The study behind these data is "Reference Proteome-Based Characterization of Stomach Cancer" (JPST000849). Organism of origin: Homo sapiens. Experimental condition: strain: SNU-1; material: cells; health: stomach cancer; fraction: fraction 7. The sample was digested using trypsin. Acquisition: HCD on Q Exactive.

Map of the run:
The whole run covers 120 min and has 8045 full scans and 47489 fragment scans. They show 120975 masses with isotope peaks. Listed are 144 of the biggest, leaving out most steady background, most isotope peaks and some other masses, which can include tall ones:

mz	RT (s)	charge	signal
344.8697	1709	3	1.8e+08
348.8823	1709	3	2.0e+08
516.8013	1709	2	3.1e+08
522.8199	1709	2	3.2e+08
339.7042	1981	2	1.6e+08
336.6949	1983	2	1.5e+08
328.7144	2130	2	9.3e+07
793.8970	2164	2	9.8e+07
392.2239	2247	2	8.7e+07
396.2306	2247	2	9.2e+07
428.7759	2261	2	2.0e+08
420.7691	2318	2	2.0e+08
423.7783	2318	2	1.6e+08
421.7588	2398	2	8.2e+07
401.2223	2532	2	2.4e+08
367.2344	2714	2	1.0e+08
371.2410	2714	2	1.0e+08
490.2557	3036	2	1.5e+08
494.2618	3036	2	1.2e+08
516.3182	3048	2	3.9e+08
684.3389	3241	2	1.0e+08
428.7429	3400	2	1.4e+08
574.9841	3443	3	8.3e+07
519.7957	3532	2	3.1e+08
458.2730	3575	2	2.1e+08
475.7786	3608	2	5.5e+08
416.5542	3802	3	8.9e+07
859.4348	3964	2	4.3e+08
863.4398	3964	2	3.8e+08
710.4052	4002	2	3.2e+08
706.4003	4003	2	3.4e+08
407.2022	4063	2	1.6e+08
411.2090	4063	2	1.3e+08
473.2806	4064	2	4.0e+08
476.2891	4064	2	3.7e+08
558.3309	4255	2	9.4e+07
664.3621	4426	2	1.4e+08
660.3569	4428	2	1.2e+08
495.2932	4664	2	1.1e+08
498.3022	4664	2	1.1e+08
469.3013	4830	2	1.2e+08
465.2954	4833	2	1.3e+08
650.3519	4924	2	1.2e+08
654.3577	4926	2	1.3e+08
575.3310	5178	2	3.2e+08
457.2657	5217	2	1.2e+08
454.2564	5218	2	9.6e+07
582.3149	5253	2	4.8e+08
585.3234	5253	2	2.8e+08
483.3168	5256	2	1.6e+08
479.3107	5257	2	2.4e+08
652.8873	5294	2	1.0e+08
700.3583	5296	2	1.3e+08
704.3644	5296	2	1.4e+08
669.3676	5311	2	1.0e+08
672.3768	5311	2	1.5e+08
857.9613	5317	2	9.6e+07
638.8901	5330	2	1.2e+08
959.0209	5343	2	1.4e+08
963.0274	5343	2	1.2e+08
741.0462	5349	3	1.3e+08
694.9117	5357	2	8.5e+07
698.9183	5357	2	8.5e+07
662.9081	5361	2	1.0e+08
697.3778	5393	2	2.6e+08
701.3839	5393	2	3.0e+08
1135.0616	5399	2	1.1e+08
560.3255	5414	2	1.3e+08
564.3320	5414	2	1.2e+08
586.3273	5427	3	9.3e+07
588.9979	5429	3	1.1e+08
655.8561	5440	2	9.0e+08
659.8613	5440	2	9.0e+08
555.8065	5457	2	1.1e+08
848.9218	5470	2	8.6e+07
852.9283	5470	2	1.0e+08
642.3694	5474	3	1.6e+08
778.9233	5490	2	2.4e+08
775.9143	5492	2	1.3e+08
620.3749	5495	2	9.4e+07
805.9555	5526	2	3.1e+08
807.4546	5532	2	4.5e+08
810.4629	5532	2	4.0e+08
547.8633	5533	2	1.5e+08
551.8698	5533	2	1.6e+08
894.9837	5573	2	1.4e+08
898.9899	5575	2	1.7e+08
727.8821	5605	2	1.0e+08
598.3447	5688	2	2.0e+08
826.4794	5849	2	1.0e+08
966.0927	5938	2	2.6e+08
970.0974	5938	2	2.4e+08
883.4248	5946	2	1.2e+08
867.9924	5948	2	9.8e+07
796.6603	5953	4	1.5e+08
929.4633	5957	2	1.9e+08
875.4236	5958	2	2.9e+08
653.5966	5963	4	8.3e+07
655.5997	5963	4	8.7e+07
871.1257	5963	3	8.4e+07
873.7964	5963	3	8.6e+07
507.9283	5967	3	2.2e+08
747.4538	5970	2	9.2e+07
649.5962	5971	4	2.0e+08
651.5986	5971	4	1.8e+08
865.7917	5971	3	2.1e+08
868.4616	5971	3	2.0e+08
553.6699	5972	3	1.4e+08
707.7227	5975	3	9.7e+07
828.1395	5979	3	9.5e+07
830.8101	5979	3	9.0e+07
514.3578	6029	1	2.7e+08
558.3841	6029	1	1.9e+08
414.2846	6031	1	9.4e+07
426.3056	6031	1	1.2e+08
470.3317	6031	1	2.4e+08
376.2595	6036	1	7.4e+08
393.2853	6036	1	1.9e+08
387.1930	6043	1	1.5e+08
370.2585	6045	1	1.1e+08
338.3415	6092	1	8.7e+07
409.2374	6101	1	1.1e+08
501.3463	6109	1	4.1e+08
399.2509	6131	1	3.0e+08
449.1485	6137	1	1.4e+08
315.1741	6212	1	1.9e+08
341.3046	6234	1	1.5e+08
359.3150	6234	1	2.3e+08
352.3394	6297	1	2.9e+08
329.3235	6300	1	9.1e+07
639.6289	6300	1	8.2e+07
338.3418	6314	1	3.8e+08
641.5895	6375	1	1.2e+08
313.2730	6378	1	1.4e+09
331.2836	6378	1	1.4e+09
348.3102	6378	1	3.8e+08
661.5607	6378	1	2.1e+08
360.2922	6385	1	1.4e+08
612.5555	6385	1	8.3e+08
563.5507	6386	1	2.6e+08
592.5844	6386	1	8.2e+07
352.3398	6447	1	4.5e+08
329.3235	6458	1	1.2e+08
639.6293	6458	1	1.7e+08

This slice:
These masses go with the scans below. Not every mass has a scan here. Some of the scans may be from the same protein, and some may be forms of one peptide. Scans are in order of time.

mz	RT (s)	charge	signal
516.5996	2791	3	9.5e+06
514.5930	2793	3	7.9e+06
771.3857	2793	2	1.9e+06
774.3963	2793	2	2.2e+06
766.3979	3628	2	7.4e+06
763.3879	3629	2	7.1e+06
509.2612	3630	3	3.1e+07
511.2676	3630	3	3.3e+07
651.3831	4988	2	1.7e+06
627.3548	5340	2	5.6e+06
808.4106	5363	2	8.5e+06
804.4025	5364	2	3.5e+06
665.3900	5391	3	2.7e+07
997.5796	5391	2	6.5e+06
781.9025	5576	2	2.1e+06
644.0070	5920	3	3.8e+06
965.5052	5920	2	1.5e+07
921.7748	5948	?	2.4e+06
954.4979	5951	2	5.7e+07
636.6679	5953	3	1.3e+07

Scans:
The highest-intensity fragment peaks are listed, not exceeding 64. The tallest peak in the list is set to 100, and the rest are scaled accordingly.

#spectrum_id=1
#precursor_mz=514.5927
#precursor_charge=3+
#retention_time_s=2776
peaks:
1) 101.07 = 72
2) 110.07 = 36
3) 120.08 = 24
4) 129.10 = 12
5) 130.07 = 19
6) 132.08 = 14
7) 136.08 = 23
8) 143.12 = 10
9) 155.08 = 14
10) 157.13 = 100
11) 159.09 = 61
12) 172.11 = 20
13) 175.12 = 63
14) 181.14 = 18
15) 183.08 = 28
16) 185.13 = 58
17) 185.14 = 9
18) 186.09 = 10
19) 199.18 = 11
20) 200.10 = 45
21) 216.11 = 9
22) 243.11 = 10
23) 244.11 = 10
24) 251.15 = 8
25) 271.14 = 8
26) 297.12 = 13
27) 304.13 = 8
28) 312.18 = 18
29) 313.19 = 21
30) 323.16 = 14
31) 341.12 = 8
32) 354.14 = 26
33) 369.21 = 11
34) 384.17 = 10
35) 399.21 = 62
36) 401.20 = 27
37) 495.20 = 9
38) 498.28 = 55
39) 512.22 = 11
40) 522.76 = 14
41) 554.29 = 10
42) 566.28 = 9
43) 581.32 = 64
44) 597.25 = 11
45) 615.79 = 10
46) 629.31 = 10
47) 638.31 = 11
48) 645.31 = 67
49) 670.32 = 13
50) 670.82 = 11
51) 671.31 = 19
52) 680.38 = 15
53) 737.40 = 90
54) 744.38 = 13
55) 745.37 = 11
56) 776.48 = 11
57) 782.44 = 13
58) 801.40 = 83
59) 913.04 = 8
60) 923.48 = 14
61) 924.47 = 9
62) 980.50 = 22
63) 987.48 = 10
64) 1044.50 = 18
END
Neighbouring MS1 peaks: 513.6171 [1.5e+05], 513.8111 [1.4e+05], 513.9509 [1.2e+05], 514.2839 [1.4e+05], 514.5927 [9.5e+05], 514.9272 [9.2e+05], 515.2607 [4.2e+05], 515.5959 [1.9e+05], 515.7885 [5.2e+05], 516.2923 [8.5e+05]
First choice: LAQANGWGVM[+15.9949]VSHR - 99%
From: Alpha-enolase (ENO1, P06733)
Fragment assignments:
mz,ion
101.07,imm(Q)
110.07,imm(H)
157.13,a2
159.09,imm(W)
172.11,internal-AQ-CO
175.12,y1
185.13,b2
186.09,internal-AN
200.10,internal-AQ
216.11,internal-GW-CO
243.11,internal-ANG
244.11,internal-GW
271.14,internal-AQA
304.13,internal-GVM[+15.9949]
312.18,y2
313.19,b3
323.16,y5(2+)
369.21,y7-CH4SO(2+)
399.21,y3
401.20,y7(2+)
498.28,y4
522.76,y9(2+)
581.32,y5-CH4SO
645.31,y5
670.32,y12-H2O(2+)
670.82,y12-NH3(2+)
680.38,y6-CH4SO
737.40,y7-CH4SO
744.38,y6
801.40,y7
923.48,y8-CH4SO
980.50,b10-CH4SO
987.48,y8
1044.50,b10

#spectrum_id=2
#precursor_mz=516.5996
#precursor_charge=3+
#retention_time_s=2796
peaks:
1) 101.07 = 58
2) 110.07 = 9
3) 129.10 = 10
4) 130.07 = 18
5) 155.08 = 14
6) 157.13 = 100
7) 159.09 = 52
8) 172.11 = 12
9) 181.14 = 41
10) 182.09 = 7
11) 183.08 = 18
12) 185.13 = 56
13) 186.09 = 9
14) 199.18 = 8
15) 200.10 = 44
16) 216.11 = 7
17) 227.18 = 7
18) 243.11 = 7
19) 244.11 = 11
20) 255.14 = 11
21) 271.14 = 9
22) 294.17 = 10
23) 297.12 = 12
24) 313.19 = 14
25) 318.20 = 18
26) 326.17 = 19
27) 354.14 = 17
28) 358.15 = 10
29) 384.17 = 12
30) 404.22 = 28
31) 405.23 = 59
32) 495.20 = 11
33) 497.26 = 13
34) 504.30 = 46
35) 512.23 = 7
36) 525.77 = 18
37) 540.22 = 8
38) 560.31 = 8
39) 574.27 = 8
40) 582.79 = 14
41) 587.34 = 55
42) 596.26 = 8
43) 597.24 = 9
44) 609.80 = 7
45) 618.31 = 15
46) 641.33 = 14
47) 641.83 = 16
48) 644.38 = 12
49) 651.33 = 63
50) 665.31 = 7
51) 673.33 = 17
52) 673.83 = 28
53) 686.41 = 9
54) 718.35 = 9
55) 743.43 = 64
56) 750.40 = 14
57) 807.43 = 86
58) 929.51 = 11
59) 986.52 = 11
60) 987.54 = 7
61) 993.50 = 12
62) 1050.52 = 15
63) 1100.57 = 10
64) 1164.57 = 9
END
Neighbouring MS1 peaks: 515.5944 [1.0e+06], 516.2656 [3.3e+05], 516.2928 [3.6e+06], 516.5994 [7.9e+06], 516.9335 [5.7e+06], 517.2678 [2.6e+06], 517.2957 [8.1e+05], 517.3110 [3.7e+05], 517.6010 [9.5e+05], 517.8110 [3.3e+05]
Against scan 1, the neutral mass is about 6.02 Da heavier. The peaks in common include that scan's b2 and b3. Shifted by that mass: that scan's y1 to 181.14, y2 to 318.20, y3 to 405.23, y4 to 504.30, y5 to 651.33.
First choice: LAQANGWGVM[+15.9949]VSHR[+6.0201] - 99%
From: Alpha-enolase (ENO1, P06733)
Fragment assignments:
mz,ion
101.07,imm(Q)
110.07,imm(H)
157.13,a2
159.09,imm(W)
172.11,internal-AQ-CO
181.14,y1
185.13,b2
186.09,internal-AN
200.10,internal-AQ
216.11,internal-GW-CO
243.11,internal-ANG
244.11,internal-GW
271.14,internal-AQA
294.17,y5-CH4SO(2+)
313.19,b3
318.20,y2
326.17,y5(2+)
358.15,internal-NGW
404.22,y7(2+)
405.23,y3
497.26,y8(2+)
504.30,y4
525.77,y9(2+)
574.27,y10-NH3(2+)
582.79,y10(2+)
587.34,y5-CH4SO
609.80,y11-NH3(2+)
618.31,y11(2+)
651.33,y5
673.33,y12-H2O(2+)
673.83,y12-NH3(2+)
743.43,y7-CH4SO
750.40,y6
807.43,y7
929.51,y8-CH4SO
986.52,y9-CH4SO
993.50,y8
1050.52,y9
1100.57,y10-CH4SO
1164.57,y10

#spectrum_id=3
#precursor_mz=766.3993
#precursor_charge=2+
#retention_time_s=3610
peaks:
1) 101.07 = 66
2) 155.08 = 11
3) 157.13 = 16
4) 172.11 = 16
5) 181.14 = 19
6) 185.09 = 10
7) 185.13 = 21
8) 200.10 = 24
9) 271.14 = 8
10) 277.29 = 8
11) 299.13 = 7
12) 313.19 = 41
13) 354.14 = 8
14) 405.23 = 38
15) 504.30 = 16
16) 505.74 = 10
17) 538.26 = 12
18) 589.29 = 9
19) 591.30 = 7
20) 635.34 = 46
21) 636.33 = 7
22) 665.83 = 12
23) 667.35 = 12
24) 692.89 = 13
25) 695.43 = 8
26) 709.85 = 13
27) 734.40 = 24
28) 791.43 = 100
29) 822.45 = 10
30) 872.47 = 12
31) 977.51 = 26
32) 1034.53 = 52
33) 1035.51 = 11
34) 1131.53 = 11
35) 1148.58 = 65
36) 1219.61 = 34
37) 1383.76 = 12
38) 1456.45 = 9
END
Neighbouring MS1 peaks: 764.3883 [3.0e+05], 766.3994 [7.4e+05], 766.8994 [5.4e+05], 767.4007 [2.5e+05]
Against scan 2, this peptide measures about 15.99 Da lighter. Recurring here: that scan's b2, b3, y1, y3 and y4. Shifted by that mass: scan 2's y5 to 635.34, y7 to 791.43, y8 to 977.51, y9 to 1034.53, y10 to 1148.58.
First choice: LAQANGWGVMVSHR[+6.0201] - 99%
From: Alpha-enolase (ENO1, P06733)
Fragment assignments:
mz,ion
101.07,imm(Q)
157.13,a2
172.11,internal-AQ-CO
181.14,y1
185.13,b2
200.10,internal-AQ
271.14,internal-AQA
313.19,b3
405.23,y3
504.30,y4
538.26,b6-NH3
635.34,y5
665.83,y12-NH3(2+)
709.85,y13(2+)
791.43,y7
977.51,y8
1034.53,y9
1148.58,y10
1219.61,y11

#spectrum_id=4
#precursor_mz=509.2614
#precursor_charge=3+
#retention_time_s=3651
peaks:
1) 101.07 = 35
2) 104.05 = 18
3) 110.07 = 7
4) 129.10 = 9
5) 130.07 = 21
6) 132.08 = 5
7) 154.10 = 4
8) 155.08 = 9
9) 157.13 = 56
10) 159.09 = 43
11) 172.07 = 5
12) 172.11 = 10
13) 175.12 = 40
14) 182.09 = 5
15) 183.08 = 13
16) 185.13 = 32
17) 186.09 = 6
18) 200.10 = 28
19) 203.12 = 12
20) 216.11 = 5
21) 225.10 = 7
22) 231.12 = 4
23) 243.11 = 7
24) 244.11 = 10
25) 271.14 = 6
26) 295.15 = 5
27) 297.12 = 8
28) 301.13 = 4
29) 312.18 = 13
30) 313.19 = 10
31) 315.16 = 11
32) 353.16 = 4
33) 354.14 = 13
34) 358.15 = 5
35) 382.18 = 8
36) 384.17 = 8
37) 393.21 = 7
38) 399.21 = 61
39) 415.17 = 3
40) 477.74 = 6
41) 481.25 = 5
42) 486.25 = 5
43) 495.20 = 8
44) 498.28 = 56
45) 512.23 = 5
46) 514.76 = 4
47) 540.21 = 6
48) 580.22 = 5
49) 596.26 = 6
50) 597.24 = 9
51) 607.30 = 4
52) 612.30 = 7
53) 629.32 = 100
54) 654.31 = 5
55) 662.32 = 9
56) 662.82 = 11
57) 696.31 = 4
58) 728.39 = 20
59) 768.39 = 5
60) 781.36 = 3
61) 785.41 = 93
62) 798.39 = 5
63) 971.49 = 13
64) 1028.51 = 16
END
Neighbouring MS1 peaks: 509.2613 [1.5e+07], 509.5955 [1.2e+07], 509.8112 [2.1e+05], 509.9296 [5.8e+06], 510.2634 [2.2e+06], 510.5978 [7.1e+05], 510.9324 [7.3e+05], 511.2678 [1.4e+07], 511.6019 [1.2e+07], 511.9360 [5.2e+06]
Relative to scan 3, the neutral mass is about 6.02 Da lighter. Shared peaks include that scan's b2 and b3. Shifted by that mass: that scan's y1 to 175.12, y3 to 399.21, y4 to 498.28, y5 to 629.32, y7 to 785.41.
First choice: LAQANGWGVMVSHR - 99%
From: Alpha-enolase (ENO1, P06733)
Fragment assignments:
mz,ion
101.07,imm(Q)
104.05,imm(M)
110.07,imm(H)
157.13,a2
159.09,imm(W)
172.07,internal-NG
172.11,internal-AQ-CO
175.12,y1
185.13,b2
186.09,internal-AN
200.10,internal-AQ
203.12,internal-VM-CO
216.11,internal-GW-CO
225.10,internal-SH
231.12,internal-VM
243.11,internal-ANG
244.11,internal-GW
271.14,internal-AQA
295.15,y2-NH3
301.13,internal-GWG
312.18,y2
313.19,b3
315.16,y5(2+)
358.15,internal-NGW
382.18,y3-NH3
393.21,y7(2+)
399.21,y3
415.17,internal-NGWG
477.74,y8-NH3(2+)
481.25,y4-NH3
498.28,y4
514.76,y9(2+)
607.30,y11(2+)
612.30,y5-NH3
629.32,y5
662.32,y12-H2O(2+)
662.82,y12-NH3(2+)
728.39,y6
768.39,y7-NH3
781.36,b8-NH3
785.41,y7
798.39,b8
971.49,y8

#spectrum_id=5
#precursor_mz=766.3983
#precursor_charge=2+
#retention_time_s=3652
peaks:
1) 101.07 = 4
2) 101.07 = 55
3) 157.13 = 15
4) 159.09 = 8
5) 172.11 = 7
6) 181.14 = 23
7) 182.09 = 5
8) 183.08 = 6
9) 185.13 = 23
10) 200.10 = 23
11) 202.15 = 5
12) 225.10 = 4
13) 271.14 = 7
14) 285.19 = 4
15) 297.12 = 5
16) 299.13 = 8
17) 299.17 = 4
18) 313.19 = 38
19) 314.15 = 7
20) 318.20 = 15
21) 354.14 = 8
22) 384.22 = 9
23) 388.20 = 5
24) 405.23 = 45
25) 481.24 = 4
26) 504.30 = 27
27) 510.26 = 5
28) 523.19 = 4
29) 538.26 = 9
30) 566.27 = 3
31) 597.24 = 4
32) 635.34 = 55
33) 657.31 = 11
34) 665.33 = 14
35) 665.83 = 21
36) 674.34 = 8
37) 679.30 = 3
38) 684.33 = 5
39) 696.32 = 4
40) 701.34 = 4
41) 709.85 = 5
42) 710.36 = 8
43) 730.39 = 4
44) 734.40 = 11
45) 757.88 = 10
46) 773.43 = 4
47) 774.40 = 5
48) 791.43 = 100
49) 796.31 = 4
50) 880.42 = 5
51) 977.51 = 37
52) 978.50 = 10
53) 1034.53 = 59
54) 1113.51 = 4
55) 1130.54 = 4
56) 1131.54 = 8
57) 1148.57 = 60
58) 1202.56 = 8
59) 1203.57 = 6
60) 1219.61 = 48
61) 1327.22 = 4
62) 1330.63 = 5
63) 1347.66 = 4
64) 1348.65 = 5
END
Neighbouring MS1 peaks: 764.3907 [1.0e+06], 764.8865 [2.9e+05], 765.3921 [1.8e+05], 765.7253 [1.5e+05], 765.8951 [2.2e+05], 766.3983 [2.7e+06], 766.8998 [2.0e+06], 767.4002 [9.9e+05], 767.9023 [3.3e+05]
Same precursor as scan 3. The peaks in common include scan 3's y4, y5, y7, y8, y9, y10, y11 and y13(2+).
First choice: LAQANGWGVMVSHR[+6.0201] - 99%
From: Alpha-enolase (ENO1, P06733)
Fragment assignments:
mz,ion
101.07,imm(Q)
157.13,a2
159.09,imm(W)
172.11,internal-AQ-CO
181.14,y1
185.13,b2
200.10,internal-AQ
271.14,internal-AQA
285.19,a3
313.19,b3
314.15,internal-QAN
318.20,y2
384.22,b4
388.20,y3-NH3
405.23,y3
481.24,b5-NH3
504.30,y4
538.26,b6-NH3
566.27,y10-NH3(2+)
635.34,y5
665.33,y12-H2O(2+)
665.83,y12-NH3(2+)
674.34,y12(2+)
701.34,y13-NH3(2+)
709.85,y13(2+)
710.36,y13(2+) isotope
773.43,y7-H2O
774.40,y7-NH3
791.43,y7
977.51,y8
1034.53,y9
1131.54,y10-NH3
1148.57,y10
1219.61,y11
1330.63,y12-NH3
1347.66,y12
1348.65,y12 isotope

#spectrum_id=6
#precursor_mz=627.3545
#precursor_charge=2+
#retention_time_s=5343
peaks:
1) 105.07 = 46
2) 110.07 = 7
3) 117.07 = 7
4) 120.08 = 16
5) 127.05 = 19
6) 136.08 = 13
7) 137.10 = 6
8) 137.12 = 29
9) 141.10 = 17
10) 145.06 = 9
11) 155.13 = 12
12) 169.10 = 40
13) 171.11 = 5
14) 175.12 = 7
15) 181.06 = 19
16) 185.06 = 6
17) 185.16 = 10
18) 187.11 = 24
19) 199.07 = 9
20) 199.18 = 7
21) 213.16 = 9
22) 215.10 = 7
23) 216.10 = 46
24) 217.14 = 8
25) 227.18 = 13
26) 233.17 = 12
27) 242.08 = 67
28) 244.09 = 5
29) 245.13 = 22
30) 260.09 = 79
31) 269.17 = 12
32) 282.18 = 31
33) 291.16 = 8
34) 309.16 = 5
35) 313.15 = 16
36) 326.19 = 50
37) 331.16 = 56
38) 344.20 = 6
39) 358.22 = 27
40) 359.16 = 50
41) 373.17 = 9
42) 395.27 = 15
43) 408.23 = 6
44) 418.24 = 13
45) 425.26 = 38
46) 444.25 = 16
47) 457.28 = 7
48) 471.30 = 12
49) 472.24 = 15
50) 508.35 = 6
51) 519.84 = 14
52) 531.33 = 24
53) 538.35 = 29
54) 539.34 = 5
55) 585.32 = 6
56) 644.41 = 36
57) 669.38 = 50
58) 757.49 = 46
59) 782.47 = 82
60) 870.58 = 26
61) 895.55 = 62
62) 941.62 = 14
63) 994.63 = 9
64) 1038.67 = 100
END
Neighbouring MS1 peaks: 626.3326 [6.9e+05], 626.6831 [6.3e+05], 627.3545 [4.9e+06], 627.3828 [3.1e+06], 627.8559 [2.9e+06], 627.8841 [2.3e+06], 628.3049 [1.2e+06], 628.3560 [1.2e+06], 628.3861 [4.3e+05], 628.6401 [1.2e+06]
First choice: GSDVIIMLVGNK[+8.0142] - 99%
From: Ras-related protein Rab-6A (RAB6A, P20340) (or a close relative)
Fragment assignments:
mz,ion
117.07,a2
127.05,b2-H2O
137.12,y1-H2O
145.06,b2
155.13,y1
185.16,internal-VI-CO
187.11,internal-DV-CO
199.18,internal-II-CO
213.16,internal-VI
215.10,internal-DV
217.14,internal-IM-CO
227.18,internal-II
242.08,b3-H2O
245.13,internal-IM
260.09,b3
269.17,y2
309.16,y3-NH3
326.19,y3
331.16,a4
344.20,internal-MLV
358.22,internal-IIM
359.16,b4
408.23,y4-NH3
425.26,y4
444.25,a5
457.28,internal-VIIM
471.30,internal-IIML
472.24,b5
538.35,y5
585.32,b6
669.38,y6
782.47,y7
895.55,y8
994.63,y9

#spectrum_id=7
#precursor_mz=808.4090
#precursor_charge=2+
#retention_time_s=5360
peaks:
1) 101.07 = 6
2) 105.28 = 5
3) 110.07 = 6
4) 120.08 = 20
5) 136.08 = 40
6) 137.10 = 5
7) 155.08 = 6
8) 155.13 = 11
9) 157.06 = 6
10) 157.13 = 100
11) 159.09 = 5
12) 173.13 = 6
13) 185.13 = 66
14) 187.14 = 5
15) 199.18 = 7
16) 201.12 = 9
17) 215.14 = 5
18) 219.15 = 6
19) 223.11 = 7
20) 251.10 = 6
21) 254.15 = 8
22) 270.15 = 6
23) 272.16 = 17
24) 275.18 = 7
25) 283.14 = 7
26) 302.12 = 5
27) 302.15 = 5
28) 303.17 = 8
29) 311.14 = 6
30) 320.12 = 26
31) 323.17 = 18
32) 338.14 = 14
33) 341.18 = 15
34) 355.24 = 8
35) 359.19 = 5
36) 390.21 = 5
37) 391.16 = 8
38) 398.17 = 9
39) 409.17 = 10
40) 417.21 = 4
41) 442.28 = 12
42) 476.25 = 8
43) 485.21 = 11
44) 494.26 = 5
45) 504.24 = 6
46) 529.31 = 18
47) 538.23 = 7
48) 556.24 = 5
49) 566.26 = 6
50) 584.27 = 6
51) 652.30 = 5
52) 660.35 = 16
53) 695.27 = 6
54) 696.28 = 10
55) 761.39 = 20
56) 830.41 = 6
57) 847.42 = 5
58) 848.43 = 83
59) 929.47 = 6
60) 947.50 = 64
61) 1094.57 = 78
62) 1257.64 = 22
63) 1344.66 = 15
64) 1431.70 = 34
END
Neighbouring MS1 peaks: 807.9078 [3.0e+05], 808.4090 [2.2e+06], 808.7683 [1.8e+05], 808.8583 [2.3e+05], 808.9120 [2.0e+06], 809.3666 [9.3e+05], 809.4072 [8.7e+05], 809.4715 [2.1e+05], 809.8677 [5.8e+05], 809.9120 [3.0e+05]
First choice: AISSYFVSTMSSSIK[+8.0142] - 99%
From: Core histone macro-H2A.1 (MACROH2A1, O75367)
Fragment assignments:
mz,ion
120.08,imm(F)
136.08,imm(Y)
155.13,y1
157.13,a2
173.13,internal-IS-CO
185.13,b2
201.12,internal-IS
223.11,internal-SY-CO
251.10,internal-SY
254.15,b3-H2O
272.16,b3
283.14,internal-YF-CO
311.14,internal-YF
320.12,internal-SSY-H2O
338.14,internal-SSY
341.18,b4-H2O
355.24,y3
359.19,b4
398.17,internal-SYF
442.28,y4
485.21,internal-SSYF
504.24,b5-H2O
529.31,y5
660.35,y6
761.39,y7
830.41,y8-H2O
848.43,y8
947.50,y9
1094.57,y10
1257.64,y11
1344.66,y12
1431.70,y13

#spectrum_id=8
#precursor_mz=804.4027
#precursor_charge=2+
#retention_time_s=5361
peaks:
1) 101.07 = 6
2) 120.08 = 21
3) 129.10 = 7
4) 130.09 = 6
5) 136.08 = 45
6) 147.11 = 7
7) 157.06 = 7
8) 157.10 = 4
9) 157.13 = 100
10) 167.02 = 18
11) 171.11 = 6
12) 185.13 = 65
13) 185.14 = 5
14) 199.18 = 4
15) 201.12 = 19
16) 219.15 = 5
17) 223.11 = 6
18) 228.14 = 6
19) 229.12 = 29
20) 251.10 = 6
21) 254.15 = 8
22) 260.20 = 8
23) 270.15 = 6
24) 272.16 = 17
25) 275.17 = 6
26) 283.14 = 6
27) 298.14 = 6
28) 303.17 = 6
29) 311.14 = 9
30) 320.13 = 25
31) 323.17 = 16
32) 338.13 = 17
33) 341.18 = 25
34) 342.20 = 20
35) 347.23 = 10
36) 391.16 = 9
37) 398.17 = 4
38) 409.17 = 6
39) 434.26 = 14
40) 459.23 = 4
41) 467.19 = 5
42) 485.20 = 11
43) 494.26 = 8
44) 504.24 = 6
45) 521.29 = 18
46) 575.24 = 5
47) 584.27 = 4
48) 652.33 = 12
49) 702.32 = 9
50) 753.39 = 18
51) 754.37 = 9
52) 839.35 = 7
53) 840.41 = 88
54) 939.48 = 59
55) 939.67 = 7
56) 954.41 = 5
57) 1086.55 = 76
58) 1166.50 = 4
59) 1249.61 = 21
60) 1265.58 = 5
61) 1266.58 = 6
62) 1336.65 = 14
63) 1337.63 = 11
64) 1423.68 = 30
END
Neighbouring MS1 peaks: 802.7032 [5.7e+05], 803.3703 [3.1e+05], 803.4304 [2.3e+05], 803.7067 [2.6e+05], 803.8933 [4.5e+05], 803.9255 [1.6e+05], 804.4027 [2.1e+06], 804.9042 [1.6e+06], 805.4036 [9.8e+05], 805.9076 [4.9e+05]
Against scan 7, the neutral mass is about 8.01 Da lighter. Recurring here: that scan's b2 and b3. Moved by the same mass: scan 7's y1 to 147.11, y3 to 347.23, y4 to 434.26, y5 to 521.29, y6 to 652.33.
First choice: AISSYFVSTMSSSIK - 99%
From: Core histone macro-H2A.1 (MACROH2A1, O75367)
Fragment assignments:
mz,ion
120.08,imm(F)
129.10,y1-H2O
130.09,y1-NH3
136.08,imm(Y)
147.11,y1
157.13,a2
185.13,b2
201.12,internal-IS
223.11,internal-SY-CO
251.10,internal-SY
254.15,b3-H2O
260.20,y2
272.16,b3
283.14,internal-YF-CO
311.14,internal-YF
320.13,internal-STM
338.13,internal-SSY
341.18,b4-H2O
347.23,y3
398.17,internal-SYF
434.26,y4
485.20,internal-SSYF
504.24,b5-H2O
521.29,y5
652.33,y6
753.39,y7
840.41,y8
939.48,y9
1086.55,y10
1249.61,y11
1336.65,y12
1423.68,y13

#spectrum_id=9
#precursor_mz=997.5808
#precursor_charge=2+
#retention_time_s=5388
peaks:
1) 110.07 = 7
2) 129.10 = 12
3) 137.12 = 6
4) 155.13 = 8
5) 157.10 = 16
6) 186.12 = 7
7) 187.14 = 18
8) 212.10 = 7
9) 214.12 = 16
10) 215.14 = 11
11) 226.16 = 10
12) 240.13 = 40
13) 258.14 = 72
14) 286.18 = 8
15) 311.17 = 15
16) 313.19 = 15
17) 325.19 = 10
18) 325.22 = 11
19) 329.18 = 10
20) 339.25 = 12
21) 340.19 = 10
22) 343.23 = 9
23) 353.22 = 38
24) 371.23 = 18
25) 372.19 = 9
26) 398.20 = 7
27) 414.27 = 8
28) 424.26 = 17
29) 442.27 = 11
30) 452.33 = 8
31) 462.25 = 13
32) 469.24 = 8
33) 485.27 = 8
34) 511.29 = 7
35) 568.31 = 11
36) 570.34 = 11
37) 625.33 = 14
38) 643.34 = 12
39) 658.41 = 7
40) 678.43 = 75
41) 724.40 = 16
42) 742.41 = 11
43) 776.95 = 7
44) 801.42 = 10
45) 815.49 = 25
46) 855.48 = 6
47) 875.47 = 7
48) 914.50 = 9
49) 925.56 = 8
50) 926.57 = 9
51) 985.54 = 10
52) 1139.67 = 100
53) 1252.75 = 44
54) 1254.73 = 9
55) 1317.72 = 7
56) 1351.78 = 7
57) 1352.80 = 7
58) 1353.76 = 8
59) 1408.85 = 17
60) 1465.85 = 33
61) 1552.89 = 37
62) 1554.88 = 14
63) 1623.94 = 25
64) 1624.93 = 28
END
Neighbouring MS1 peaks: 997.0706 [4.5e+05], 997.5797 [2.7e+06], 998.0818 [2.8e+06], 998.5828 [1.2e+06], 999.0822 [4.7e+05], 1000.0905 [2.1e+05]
First choice: GVTIASGGVLPNIHPELLAK[+8.0142] - 99%
From: Core histone macro-H2A.1 (MACROH2A1, O75367)
Fragment assignments:
mz,ion
110.07,imm(H)
129.10,a2
137.12,y1-H2O
155.13,y1
157.10,b2
187.14,internal-TI-CO
212.10,internal-PN
214.12,internal-GGV
215.14,internal-TI
226.16,y2
240.13,b3-H2O
258.14,b3
286.18,internal-TIA
325.19,internal-LPN
329.18,internal-IASG
339.25,y3
340.19,internal-PEL
343.23,a4
353.22,b4-H2O
371.23,b4
414.27,a5
424.26,b5-H2O
442.27,b5
452.33,y4
462.25,internal-PNIH
511.29,b6-H2O
568.31,b7-H2O
570.34,y10(2+)
625.33,b8-H2O
643.34,b8
678.43,y6
724.40,b9-H2O
742.41,b9
776.95,y15(2+)
815.49,y7
855.48,b10
1139.67,y10
1252.75,y11
1408.85,y13
1465.85,y14
1552.89,y15
1623.94,y16

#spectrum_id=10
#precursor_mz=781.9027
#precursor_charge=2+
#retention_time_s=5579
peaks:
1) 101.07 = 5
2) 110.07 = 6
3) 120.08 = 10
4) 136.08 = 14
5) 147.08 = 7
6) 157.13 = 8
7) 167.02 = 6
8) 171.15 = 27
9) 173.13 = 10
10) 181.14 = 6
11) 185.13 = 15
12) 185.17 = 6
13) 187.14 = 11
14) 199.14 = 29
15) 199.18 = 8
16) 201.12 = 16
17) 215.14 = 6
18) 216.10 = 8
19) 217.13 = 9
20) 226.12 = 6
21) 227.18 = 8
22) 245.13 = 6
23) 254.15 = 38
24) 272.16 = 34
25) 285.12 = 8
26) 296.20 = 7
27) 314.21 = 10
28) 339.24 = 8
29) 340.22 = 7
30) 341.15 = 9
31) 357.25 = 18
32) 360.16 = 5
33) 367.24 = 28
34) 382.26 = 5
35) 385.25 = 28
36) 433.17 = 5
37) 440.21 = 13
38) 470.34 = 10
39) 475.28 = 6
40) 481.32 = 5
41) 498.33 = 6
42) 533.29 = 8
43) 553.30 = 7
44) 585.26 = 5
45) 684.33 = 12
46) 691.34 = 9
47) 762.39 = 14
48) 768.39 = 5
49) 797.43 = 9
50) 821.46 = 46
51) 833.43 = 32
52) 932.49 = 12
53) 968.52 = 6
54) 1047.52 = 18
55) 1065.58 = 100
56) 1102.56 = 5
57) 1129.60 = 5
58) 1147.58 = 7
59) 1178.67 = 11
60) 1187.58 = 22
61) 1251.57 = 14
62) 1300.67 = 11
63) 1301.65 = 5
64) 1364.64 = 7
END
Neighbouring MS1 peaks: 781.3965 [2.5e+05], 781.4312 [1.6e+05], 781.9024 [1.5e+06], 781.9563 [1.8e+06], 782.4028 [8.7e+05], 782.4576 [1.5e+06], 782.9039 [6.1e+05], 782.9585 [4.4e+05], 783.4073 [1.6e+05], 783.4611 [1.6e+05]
First choice: VVIGM[+15.9949]DVAASEFFR[+6.0201] - 99%
From: Alpha-enolase (ENO1, P06733)
Fragment assignments:
mz,ion
120.08,imm(F)
171.15,a2
181.14,y1
199.14,b2
433.17,internal-IGM[+15.9949]D
475.28,y3
691.34,y5
762.39,y6
833.43,y7
932.49,y8
1047.52,y9
1187.58,y11-CH4SO
1251.57,y11
1300.67,y12-CH4SO

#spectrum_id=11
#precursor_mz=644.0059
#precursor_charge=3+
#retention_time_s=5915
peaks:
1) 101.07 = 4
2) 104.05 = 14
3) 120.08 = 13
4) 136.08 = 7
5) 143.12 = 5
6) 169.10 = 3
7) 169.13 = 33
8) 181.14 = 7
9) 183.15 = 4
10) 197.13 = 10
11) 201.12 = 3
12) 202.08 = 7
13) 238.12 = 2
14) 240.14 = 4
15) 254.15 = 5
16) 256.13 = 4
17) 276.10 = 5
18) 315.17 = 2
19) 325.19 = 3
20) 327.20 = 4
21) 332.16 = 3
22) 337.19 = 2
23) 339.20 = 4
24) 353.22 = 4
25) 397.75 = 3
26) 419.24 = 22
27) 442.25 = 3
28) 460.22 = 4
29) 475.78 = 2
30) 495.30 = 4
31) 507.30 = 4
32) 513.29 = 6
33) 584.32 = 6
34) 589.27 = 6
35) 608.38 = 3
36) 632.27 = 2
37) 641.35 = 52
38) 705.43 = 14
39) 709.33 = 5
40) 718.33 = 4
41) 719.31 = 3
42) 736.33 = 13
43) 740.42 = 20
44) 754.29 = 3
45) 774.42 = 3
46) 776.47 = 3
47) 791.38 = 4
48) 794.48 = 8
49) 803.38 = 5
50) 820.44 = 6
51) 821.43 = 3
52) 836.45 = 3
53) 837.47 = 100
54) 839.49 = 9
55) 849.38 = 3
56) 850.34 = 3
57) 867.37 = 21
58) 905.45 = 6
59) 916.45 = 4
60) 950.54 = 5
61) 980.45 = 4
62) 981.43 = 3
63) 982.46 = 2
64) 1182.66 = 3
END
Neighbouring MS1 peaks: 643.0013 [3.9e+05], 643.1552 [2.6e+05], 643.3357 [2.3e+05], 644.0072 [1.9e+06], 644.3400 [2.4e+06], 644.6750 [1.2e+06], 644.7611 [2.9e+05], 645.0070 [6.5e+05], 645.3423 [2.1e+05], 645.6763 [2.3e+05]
First choice: LAM[+15.9949]QEFMILPVGAANFR[+6.0201] - 99%
From: Alpha-enolase (ENO1, P06733)
Fragment assignments:
mz,ion
101.07,imm(Q)
104.05,imm(M)
120.08,imm(F)
169.13,internal-PV-CO
181.14,y1
197.13,internal-PV
254.15,internal-PVG
276.10,internal-M[+15.9949]Q
325.19,internal-PVGA
332.16,b3
419.24,y8(2+)
442.25,y3
460.22,b4
475.78,y9(2+)
513.29,y4
584.32,y5
589.27,b5
641.35,y6
719.31,b6-NH3
736.33,b6
740.42,y7
803.38,b7-CH4SO
820.44,y8-NH3
837.47,y8
850.34,b7-NH3
867.37,b7
950.54,y9
980.45,b8

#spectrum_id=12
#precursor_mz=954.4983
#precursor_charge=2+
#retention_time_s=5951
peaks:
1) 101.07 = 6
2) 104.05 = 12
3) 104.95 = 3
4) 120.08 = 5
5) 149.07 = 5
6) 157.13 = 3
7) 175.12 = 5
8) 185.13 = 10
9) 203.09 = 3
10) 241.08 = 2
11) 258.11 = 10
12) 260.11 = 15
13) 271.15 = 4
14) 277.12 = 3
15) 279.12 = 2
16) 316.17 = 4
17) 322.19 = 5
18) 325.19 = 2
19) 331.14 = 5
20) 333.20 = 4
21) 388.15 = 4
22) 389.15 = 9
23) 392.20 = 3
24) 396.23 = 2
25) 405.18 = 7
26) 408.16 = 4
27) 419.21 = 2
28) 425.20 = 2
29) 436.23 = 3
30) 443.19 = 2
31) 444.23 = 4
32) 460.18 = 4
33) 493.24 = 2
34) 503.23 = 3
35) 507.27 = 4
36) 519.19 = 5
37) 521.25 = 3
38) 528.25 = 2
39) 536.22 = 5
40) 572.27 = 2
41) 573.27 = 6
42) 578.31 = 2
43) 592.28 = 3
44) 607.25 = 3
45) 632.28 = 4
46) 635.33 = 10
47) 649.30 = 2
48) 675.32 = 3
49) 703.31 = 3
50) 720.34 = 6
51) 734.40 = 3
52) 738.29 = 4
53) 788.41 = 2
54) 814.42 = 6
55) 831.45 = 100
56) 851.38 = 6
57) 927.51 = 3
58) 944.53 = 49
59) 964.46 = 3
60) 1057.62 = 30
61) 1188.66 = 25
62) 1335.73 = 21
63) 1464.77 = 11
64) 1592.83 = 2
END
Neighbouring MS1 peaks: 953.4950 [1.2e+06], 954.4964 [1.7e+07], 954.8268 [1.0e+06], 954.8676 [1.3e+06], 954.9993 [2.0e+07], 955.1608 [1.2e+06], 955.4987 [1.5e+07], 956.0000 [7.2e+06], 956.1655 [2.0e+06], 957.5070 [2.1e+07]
First choice: LAMQEFMILPVGAANFR - 99%
From: Alpha-enolase (ENO1, P06733)
Fragment assignments:
mz,ion
101.07,imm(Q)
104.05,imm(M)
120.08,imm(F)
157.13,a2
175.12,y1
185.13,b2
203.09,internal-AM
258.11,internal-QE
260.11,internal-MQ
277.12,internal-EF
279.12,internal-FM
316.17,b3
322.19,y2
325.19,internal-PVGA
331.14,internal-AMQ
389.15,internal-MQE
392.20,internal-FMI
396.23,internal-PVGAA
405.18,internal-QEF
408.16,internal-EFM
419.21,y3-NH3
436.23,y3
444.23,b4
460.18,internal-AMQE
507.27,y4
521.25,internal-EFMI
536.22,internal-MQEF
573.27,b5
578.31,y5
635.33,y6
703.31,b6-NH3
720.34,b6
734.40,y7
788.41,y14-NH3(2+)
814.42,y8-NH3
831.45,y8
851.38,b7
927.51,y9-NH3
944.53,y9
964.46,b8
1057.62,y10
1188.66,y11
1335.73,y12
1464.77,y13
1592.83,y14

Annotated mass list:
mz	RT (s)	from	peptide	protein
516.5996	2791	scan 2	LAQANGWGVM[+15.9949]VSHR[+6.0201]	ENO1
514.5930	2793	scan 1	LAQANGWGVM[+15.9949]VSHR	ENO1
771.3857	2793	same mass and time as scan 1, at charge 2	LAQANGWGVM[+15.9949]VSHR	ENO1
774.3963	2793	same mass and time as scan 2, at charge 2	LAQANGWGVM[+15.9949]VSHR[+6.0201]	ENO1
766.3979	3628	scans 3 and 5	LAQANGWGVMVSHR[+6.0201]	ENO1
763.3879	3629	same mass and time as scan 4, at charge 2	LAQANGWGVMVSHR	ENO1
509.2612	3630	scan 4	LAQANGWGVMVSHR	ENO1
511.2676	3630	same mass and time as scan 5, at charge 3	LAQANGWGVMVSHR[+6.0201]	ENO1
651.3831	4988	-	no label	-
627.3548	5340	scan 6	GSDVIIMLVGNK[+8.0142]	RAB6A (or a close relative)
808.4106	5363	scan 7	AISSYFVSTMSSSIK[+8.0142]	MACROH2A1
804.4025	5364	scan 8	AISSYFVSTMSSSIK	MACROH2A1
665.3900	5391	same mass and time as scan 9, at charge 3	GVTIASGGVLPNIHPELLAK[+8.0142]	MACROH2A1
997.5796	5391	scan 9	GVTIASGGVLPNIHPELLAK[+8.0142]	MACROH2A1
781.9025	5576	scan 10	VVIGM[+15.9949]DVAASEFFR[+6.0201]	ENO1
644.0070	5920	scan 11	LAM[+15.9949]QEFMILPVGAANFR[+6.0201]	ENO1
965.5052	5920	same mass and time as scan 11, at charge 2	LAM[+15.9949]QEFMILPVGAANFR[+6.0201]	ENO1
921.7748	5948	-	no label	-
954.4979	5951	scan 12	LAMQEFMILPVGAANFR	ENO1
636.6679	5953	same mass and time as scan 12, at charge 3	LAMQEFMILPVGAANFR	ENO1

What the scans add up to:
- Scans 1, 2, 3, 4, 5, 10, 11 and 12: 3 peptides of Alpha-enolase (ENO1, P06733). These scans cover residues 163-179, 240-253 and 359-372 of its 434 residues.
- Scans 7, 8 and 9: 2 peptides of Core histone macro-H2A.1 (MACROH2A1, O75367). These scans cover residues 97-116 and 330-344 of its 369 residues.